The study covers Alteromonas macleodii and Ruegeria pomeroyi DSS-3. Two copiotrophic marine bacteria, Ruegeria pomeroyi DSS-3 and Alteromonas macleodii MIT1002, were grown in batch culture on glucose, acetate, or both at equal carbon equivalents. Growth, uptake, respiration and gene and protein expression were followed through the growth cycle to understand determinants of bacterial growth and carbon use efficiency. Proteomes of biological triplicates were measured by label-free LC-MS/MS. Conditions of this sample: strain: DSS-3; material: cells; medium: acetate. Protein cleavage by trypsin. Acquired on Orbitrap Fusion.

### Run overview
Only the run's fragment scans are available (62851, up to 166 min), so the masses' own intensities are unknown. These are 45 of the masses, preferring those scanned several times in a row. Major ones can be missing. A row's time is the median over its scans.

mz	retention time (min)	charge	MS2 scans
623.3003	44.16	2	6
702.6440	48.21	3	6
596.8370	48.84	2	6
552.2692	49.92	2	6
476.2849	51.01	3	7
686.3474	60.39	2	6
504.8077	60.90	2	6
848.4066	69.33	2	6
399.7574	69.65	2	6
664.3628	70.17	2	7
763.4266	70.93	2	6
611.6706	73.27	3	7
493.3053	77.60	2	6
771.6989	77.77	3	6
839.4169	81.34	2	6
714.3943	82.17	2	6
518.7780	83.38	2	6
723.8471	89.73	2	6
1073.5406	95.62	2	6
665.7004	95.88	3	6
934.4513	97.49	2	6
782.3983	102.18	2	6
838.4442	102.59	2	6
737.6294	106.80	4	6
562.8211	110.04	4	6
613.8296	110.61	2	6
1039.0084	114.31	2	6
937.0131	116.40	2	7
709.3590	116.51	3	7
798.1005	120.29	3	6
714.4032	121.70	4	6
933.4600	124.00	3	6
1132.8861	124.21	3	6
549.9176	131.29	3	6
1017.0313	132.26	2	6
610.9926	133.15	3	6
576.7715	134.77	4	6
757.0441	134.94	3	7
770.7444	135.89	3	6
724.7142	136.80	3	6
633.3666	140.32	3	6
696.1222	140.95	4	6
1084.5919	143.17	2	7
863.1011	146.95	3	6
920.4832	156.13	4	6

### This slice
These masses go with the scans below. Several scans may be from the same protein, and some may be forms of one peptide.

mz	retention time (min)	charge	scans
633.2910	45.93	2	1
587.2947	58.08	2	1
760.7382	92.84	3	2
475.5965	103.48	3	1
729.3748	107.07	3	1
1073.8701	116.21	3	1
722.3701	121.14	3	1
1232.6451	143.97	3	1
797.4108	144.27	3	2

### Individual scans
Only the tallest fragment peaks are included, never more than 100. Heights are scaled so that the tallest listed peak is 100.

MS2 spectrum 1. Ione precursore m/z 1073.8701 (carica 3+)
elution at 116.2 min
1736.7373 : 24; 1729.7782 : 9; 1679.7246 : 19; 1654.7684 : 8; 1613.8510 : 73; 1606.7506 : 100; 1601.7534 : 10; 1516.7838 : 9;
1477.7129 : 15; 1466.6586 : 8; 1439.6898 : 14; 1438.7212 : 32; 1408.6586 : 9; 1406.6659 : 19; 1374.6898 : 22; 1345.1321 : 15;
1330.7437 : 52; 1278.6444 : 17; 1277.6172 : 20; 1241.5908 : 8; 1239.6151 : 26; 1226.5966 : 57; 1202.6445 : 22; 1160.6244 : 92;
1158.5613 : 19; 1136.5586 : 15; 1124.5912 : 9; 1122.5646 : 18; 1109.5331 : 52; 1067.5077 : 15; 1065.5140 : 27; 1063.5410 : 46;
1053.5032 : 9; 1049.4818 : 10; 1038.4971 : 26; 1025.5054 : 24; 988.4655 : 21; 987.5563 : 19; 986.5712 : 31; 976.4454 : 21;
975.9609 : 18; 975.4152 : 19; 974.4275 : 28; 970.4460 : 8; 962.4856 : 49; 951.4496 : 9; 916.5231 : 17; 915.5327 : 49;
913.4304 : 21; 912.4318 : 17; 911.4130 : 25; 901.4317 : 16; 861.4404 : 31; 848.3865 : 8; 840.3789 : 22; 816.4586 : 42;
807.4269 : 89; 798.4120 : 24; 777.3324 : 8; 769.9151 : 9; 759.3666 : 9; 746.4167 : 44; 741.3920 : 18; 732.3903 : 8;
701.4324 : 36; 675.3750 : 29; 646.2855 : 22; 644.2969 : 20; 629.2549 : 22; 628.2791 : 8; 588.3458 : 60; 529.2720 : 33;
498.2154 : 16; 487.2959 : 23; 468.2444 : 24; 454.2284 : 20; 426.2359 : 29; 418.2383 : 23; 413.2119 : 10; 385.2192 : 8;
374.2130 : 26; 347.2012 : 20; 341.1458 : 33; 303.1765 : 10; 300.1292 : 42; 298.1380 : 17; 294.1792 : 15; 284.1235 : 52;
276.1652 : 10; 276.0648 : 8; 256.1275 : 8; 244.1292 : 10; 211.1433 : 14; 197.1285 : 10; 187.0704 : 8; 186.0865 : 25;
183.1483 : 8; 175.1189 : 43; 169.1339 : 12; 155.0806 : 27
Rank 1: DTGPFQLAAHAPAEAEPGEGLSSAVDLTIAQR
Confidence: confident
From: GAF domain protein (SPO2715, Q5LPY1)
Ion assignments: y1 = 175.1189 | y2 = 303.1765 | y3 = 374.2130 | y4 = 487.2959 | y5 = 588.3458 | y6 = 701.4324 | y7 = 816.4586 | y8 = 915.5327 | y9 = 986.5712 | y11 = 1160.6244 | y13 = 1330.7437 | y15 = 1516.7838 | y16 = 1613.8510 | y16^2 = 807.4269 | b6 = 646.2855 | b7 = 759.3666 | b9 = 901.4317 | b10 = 1038.4971 | b11 = 1109.5331 | b13 = 1277.6172 | b14 = 1406.6659 | b15 = 1477.7129 | b16 = 1606.7506 | y16-H2O^2 = 798.4120 | y26-H2O^2 = 1278.6444 | b6-H2O = 628.2791 | b6-NH3 = 629.2549 | int GP = 155.0806 | int GE = 187.0704 | int TGP = 256.1275 | int EPG = 284.1235 | int PAE = 298.1380 | int PGEG = 341.1458 | int PGEGL = 454.2284 | int PAEAE = 498.2154

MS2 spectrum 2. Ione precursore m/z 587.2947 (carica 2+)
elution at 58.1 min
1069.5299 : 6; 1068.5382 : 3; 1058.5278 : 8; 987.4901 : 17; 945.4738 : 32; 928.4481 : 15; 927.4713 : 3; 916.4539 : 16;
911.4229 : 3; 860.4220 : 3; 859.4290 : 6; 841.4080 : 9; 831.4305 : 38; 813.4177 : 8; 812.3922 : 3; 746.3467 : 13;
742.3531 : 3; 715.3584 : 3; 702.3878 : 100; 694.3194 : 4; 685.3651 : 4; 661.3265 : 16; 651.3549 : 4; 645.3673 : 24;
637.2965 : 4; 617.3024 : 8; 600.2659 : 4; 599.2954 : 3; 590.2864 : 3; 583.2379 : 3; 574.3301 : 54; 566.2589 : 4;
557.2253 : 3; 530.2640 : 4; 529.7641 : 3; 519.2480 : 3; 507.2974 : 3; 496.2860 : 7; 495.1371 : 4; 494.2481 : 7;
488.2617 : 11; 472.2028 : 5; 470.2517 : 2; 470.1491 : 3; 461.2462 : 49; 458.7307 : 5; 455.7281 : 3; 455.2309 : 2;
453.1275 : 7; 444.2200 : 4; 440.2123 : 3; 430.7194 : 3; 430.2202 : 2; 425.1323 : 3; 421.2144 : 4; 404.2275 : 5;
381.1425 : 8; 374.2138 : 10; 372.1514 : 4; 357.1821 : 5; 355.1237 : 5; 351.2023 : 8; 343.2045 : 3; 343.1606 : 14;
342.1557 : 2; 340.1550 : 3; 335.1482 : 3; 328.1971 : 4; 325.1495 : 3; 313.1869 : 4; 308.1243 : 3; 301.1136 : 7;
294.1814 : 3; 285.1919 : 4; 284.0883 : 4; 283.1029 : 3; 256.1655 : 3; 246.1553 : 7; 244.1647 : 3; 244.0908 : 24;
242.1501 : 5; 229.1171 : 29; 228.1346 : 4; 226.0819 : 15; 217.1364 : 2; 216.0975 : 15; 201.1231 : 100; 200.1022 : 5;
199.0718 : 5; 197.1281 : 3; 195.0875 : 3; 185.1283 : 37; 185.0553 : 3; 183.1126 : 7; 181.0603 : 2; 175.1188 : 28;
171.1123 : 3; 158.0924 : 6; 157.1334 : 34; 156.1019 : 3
Rank 1: DLNEGALSQAR
Confidence: confident
From: GAF domain protein (SPO2715, Q5LPY1)
Ion assignments: y1 = 175.1188 | y2 = 246.1553 | y3 = 374.2138 | y4 = 461.2462 | y5 = 574.3301 | y6 = 645.3673 | y7 = 702.3878 | y8 = 831.4305 | y9 = 945.4738 | b2 = 229.1171 | b3 = 343.1606 | b4 = 472.2028 | b6 = 600.2659 | y1-NH3 = 158.0924 | y4-NH3 = 444.2200 | y7-NH3 = 685.3651 | y8-H2O = 813.4177 | y9-H2O = 927.4713 | b3-H2O = 325.1495 | b6-NH3 = 583.2379 | a2 = 201.1231 | int QA = 200.1022 | int SQ = 216.0975 | int NE-H2O = 226.0819 | int LN = 228.1346 | int GAL = 242.1501 | int NE = 244.0908 | int NEG-H2O = 283.1029 | int NEG = 301.1136 | int NEGA = 372.1514
Probably mixed in: LAAGLEEHGFK, charge 2, m/z 586.31; its peaks: b2 = 185.1283 | b3 = 256.1655 | y2 = 294.1814 | b4 = 313.1869 | y3 = 351.2023 | y4 = 488.2617 | y5 = 617.3024 | y6 = 746.3467 | y7 = 859.4290 | y8 = 916.4539 | y9 = 987.4901 | y10 = 1058.5278

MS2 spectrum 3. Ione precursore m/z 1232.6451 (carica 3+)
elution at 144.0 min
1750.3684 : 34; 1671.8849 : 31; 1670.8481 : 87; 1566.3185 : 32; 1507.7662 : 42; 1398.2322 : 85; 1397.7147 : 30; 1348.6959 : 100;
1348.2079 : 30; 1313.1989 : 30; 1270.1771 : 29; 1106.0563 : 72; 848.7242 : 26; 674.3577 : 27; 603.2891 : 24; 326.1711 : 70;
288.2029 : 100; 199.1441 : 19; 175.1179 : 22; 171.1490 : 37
Rank 1: VVASPLDGYVASAAAIPGDIVAENDILATLDDRDLR
Confidence: possible
From: GAF domain protein (SPO2715, Q5LPY1), if the peptide is right
Ion assignments: y1 = 175.1179 | y2 = 288.2029 | y5 = 674.3577 | y20^2 = 1106.0563 | y26^2 = 1348.2079 | y27^2 = 1397.7147 | y29^2 = 1507.7662 | b2 = 199.1441 | a2 = 171.1490 | int PLD = 326.1711

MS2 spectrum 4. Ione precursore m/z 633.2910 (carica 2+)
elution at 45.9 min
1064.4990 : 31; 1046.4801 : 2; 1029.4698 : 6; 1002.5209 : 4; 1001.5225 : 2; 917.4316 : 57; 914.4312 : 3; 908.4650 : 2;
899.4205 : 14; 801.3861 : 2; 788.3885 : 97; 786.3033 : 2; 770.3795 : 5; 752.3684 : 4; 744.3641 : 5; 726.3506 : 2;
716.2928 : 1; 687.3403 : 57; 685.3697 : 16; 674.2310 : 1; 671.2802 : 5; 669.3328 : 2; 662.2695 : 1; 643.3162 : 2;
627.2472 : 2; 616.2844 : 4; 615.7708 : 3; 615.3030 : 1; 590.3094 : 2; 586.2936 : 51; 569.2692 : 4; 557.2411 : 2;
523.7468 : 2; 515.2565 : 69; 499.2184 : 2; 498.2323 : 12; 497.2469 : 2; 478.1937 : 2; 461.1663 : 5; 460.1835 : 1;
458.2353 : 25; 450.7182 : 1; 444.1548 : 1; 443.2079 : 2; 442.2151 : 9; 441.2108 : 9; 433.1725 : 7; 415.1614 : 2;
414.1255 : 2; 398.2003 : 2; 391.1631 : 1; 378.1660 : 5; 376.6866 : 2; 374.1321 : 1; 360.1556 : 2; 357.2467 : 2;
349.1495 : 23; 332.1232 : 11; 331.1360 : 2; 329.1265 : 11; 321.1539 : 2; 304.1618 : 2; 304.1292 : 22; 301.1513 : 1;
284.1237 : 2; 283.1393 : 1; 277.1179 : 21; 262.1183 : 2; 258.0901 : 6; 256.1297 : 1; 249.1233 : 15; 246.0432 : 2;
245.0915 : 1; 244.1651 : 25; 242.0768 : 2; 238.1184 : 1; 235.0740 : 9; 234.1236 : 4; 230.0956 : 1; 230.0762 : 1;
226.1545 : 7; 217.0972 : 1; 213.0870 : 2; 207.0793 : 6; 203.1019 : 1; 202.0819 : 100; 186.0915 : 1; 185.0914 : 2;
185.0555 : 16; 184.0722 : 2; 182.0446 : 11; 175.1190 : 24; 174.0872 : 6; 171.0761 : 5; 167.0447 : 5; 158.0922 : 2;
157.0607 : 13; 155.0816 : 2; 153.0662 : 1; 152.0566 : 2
Rank 1: SNFETTAGPGER
Confidence: confident
From: GAF domain protein (SPO2715, Q5LPY1)
Ion assignments: y1 = 175.1190 | y2 = 304.1618 | y4 = 458.2353 | y5 = 515.2565 | y6 = 586.2936 | y7 = 687.3403 | y8 = 788.3885 | y9 = 917.4316 | y10 = 1064.4990 | b2 = 202.0819 | b3 = 349.1495 | b4 = 478.1937 | y1-NH3 = 158.0922 | y4-NH3 = 441.2108 | y5-H2O = 497.2469 | y5-NH3 = 498.2323 | y6-NH3 = 569.2692 | y7-H2O = 669.3328 | y8-H2O = 770.3795 | y9-H2O = 899.4205 | y10-H2O = 1046.4801 | y10-H2O^2 = 523.7468 | b2-H2O = 184.0722 | b2-NH3 = 185.0555 | b3-H2O = 331.1360 | b3-NH3 = 332.1232 | b4-H2O = 460.1835 | b4-NH3 = 461.1663 | a2 = 174.0872 | a3 = 321.1539 | int GP = 155.0816 | int TT-H2O = 185.0914 | int TT = 203.1019 | int NF-CO = 234.1236 | int FE-CO = 249.1233 | int NF = 262.1183 | int FE = 277.1179 | int AGPG = 283.1393 | int PGE = 284.1237 | int FET-H2O = 360.1556 | int FET = 378.1660 | int NFE = 391.1631

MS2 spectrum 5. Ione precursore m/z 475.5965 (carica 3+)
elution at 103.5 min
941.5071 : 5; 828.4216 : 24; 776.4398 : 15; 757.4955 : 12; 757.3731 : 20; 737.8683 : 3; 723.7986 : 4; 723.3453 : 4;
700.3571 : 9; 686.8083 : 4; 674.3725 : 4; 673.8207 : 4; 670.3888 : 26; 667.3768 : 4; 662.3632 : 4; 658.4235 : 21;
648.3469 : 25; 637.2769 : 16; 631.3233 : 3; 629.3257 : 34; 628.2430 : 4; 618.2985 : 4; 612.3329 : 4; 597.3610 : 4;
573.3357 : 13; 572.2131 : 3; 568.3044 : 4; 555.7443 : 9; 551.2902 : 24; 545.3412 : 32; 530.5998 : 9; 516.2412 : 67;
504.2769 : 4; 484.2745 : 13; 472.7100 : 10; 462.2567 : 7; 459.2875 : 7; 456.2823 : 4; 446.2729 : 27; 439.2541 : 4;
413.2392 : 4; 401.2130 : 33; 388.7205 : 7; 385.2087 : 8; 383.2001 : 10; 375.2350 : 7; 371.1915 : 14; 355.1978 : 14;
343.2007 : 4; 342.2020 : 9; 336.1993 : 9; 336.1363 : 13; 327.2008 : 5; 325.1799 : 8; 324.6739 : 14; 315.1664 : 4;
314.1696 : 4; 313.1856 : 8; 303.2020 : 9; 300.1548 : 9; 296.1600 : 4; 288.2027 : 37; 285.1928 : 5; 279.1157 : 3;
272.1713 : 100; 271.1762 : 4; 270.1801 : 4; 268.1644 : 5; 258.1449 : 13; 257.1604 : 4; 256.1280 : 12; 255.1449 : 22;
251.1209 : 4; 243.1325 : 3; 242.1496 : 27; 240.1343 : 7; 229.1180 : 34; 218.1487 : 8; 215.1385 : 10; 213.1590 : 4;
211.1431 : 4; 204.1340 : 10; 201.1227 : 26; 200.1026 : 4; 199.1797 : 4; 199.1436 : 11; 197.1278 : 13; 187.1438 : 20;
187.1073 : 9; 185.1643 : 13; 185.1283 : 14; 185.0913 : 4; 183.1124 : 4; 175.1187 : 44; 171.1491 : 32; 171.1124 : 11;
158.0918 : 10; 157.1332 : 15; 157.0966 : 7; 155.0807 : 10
Rank 1: AAVELLAGALDEPR
Confidence: confident
From: GAF domain protein (SPO2715, Q5LPY1)
Ion assignments: y1 = 175.1187 | y2 = 272.1713 | y3 = 401.2130 | y4 = 516.2412 | y5 = 629.3257 | y5^2 = 315.1664 | y6 = 700.3571 | y7 = 757.3731 | y8 = 828.4216 | y9 = 941.5071 | b3 = 242.1496 | b4 = 371.1915 | b5 = 484.2745 | b6 = 597.3610 | y1-NH3 = 158.0918 | y2-NH3 = 255.1449 | y3-H2O = 383.2001 | y9-H2O^2 = 462.2567 | a5 = 456.2823 | int AGA = 200.1026 | int AVE = 300.1548 | int LAGA = 313.1856 | int VEL = 342.2020 | int AVEL = 413.2392

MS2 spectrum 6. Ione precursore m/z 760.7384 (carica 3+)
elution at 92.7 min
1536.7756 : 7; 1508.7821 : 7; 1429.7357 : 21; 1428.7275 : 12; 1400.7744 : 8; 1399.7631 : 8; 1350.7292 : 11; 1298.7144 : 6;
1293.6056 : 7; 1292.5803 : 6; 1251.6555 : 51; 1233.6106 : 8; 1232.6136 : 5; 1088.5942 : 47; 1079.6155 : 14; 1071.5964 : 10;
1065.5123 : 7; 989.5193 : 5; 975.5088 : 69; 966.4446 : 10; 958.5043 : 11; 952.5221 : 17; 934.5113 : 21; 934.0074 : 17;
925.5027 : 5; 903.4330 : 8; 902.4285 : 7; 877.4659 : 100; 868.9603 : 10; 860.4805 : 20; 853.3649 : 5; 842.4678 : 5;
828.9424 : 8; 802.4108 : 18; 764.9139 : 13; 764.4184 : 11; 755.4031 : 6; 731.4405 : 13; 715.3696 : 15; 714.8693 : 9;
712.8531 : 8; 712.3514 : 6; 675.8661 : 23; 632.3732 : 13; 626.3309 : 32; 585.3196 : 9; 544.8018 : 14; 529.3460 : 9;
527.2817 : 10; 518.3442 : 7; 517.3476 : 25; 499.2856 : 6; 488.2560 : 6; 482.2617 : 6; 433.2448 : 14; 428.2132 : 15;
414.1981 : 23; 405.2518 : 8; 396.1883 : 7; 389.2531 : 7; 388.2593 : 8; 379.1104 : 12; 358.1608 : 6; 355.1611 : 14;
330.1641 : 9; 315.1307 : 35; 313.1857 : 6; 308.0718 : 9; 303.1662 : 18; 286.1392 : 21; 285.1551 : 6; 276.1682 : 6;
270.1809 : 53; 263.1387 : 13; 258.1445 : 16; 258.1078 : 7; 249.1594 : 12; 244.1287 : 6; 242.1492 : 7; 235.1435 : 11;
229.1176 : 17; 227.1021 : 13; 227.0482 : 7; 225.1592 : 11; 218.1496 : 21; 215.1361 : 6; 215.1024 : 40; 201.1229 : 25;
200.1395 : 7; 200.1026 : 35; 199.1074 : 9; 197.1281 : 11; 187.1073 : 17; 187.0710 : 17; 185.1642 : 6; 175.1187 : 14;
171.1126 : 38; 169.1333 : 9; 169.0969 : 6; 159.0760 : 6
Rank 1: VDAQLPEQTNLLRPGMEGIAK
Confidence: confident
From: GAF domain protein (SPO2715, Q5LPY1)
Ion assignments: y2 = 218.1496 | y4 = 388.2593 | y8 = 802.4108 | y9 = 958.5043 | y10 = 1071.5964 | y12 = 1298.7144 | y13 = 1399.7631 | y14^2 = 764.4184 | y15^2 = 828.9424 | y16^2 = 877.4659 | y17^2 = 934.0074 | b2 = 215.1024 | b3 = 286.1392 | b4 = 414.1981 | b5 = 527.2817 | y2-H2O = 200.1395 | y2-NH3 = 201.1229 | y5-H2O = 499.2856 | y16-NH3^2 = 868.9603 | y17-NH3^2 = 925.5027 | y18-NH3^2 = 989.5193 | b4-H2O = 396.1883 | a2 = 187.1073 | a3 = 258.1445 | int GIA = 242.1492 | int AQL = 313.1857 | int DAQ = 315.1307 | int PEQ = 355.1611 | int DAQL = 428.2132 | y14^2 iso1 = 764.9139 | y17^2 iso1 = 934.5113 | y13 iso1 = 1400.7744
Probably mixed in: GIVYIDEVDKITR, charge 2, m/z 760.92; its peaks: b2 = 171.1126 | y1 = 175.1187 | b3 = 270.1809 | y2 = 276.1682 | y3 = 389.2531 | b4 = 433.2448 | y4 = 517.3476 | y5 = 632.3732 | y6 = 731.4405 | y7 = 860.4805 | y8 = 975.5088 | y9 = 1088.5942 | y10 = 1251.6555 | y11 = 1350.7292

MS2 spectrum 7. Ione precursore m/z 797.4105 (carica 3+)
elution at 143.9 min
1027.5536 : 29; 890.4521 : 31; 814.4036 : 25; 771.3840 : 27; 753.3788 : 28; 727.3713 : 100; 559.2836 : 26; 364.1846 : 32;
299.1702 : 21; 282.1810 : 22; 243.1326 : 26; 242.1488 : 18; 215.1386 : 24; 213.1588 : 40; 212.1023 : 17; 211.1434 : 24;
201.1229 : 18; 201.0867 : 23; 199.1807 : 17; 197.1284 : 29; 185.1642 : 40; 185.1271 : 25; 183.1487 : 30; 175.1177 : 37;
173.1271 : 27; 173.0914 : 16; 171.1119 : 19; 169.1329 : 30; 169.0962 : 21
Rank 1: no confident match

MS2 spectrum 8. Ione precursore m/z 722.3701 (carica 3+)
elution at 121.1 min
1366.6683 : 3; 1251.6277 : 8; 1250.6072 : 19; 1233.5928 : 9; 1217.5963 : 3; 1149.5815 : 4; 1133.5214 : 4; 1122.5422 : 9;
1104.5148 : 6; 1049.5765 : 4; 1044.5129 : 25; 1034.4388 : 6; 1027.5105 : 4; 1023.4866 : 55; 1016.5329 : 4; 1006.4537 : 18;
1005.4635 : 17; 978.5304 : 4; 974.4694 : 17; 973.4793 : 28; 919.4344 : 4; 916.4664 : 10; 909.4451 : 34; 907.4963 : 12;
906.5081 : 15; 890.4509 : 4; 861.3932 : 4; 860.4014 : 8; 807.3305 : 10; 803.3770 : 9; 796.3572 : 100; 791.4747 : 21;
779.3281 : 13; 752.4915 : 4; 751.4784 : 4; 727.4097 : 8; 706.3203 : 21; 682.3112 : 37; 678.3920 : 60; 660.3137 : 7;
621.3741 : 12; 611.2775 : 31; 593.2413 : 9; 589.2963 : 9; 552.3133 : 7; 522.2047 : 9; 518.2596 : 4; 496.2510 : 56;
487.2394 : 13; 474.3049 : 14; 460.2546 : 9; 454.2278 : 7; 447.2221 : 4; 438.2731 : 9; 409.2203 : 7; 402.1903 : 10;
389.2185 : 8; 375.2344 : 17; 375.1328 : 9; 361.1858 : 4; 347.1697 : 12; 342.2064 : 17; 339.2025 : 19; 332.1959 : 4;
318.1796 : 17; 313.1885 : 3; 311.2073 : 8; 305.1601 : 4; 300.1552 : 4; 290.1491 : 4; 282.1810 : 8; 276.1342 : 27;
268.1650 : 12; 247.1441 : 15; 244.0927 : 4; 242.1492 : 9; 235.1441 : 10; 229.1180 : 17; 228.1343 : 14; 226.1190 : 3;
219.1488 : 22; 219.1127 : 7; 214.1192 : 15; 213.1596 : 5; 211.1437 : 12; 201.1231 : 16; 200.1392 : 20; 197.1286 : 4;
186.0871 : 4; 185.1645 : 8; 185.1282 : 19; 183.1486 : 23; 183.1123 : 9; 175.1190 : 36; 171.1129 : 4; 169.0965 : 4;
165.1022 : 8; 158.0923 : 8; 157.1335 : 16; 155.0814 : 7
Rank 1: no reliable match
Some peaks fit a peptide that may have been co-isolated: IAFQMDPIGAVNINADSSFR, charge 3, m/z 722.69; its peaks: y1 = 175.1190 | b2 = 185.1282 | b3 = 332.1959 | y3 = 409.2203 | b4 = 460.2546 | y4 = 496.2510 | y5 = 611.2775 | y6 = 682.3112 | b6 = 706.3203 | y7 = 796.3572 | b7 = 803.3770 | y8 = 909.4451 | b9 = 973.4793 | y9 = 1023.4866 | b10 = 1044.5129 | y12 = 1250.6072

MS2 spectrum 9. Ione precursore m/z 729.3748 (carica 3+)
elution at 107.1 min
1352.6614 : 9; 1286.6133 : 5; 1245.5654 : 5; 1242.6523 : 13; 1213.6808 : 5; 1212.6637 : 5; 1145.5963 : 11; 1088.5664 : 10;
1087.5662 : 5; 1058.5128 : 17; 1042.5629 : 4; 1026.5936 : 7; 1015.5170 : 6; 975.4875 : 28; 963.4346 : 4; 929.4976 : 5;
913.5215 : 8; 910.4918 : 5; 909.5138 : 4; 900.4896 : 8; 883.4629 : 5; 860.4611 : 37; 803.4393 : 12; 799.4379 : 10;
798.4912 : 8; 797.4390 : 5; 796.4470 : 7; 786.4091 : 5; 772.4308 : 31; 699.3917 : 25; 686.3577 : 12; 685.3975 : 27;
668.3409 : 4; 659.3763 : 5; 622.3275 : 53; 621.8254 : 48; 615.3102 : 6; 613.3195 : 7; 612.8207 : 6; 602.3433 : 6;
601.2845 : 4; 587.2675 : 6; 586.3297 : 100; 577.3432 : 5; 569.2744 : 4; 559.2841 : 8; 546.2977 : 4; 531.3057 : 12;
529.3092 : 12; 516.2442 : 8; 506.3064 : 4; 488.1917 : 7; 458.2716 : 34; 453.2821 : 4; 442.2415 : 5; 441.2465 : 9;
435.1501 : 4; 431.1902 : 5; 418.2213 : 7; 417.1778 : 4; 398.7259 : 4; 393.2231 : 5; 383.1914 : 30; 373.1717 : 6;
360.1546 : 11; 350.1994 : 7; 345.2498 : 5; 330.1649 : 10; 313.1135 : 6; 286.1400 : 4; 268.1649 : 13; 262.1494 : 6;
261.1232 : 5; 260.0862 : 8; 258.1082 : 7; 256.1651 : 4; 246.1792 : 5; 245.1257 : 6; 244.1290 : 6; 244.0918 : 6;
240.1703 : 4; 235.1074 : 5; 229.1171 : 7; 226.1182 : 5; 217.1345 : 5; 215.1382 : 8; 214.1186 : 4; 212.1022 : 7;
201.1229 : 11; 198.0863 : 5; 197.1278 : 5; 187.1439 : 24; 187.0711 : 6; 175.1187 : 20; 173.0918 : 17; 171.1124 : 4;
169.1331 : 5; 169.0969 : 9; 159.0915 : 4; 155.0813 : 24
Rank 1: APFDGVVLSGDLDQSVGAPVSR
Confidence: confident
From: GAF domain protein (SPO2715, Q5LPY1)
Ion assignments: y1 = 175.1187 | y2 = 262.1494 | y4 = 458.2716 | y5 = 529.3092 | y6 = 586.3297 | y7 = 685.3975 | y8 = 772.4308 | y9 = 900.4896 | y10 = 1015.5170 | b2 = 169.0969 | b4 = 431.1902 | b8 = 799.4379 | b11 = 1058.5128 | b13 = 1286.6133 | y2-NH3 = 245.1257 | y4-NH3 = 441.2465 | y9-NH3 = 883.4629 | b6-H2O = 569.2744 | b7-H2O = 668.3409 | int GAP = 226.1182 | int SVG = 244.1290 | int GVV = 256.1651 | int SGD = 260.0862 | int APV = 268.1649 | int GDL = 286.1400 | int PFD = 360.1546 | int LSGD = 373.1717 | int PFDG = 417.1778 | int PFDGV = 516.2442 | int PFDGVV = 615.3102
Probably mixed in: TLDIGSDKVLPYMKPTDEPNPALGWR, charge 4, m/z 729.12; its peaks: b2 = 215.1382 | b3 = 330.1649 | y3 = 418.2213 | y4 = 531.3057 | y5 = 602.3433 | y6 = 699.3917 | y8 = 910.4918 | b9 = 929.4976 | y12 = 1352.6614

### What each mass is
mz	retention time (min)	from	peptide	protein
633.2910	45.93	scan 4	SNFETTAGPGER	GAF domain protein (Q5LPY1)
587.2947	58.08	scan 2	DLNEGALSQAR	GAF domain protein (Q5LPY1)
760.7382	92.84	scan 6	VDAQLPEQTNLLRPGMEGIAK	GAF domain protein (Q5LPY1)
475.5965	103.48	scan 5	AAVELLAGALDEPR	GAF domain protein (Q5LPY1)
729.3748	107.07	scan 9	APFDGVVLSGDLDQSVGAPVSR	GAF domain protein (Q5LPY1)
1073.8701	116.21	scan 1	DTGPFQLAAHAPAEAEPGEGLSSAVDLTIAQR	GAF domain protein (Q5LPY1)
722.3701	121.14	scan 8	not assigned	-
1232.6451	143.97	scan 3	VVASPLDGYVASAAAIPGDIVAENDILATLDDRDLR (uncertain)	GAF domain protein (Q5LPY1), if the peptide is right
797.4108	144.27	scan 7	not assigned	-

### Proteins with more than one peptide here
- Scans 1, 2, 4, 5, 6 and 9: 6 peptides of GAF domain protein (SPO2715, Q5LPY1). These scans cover residues 5-16, 58-89, 155-165, 168-181, 480-501 and 568-588 of its 617 residues. Scan 3 may belong here too.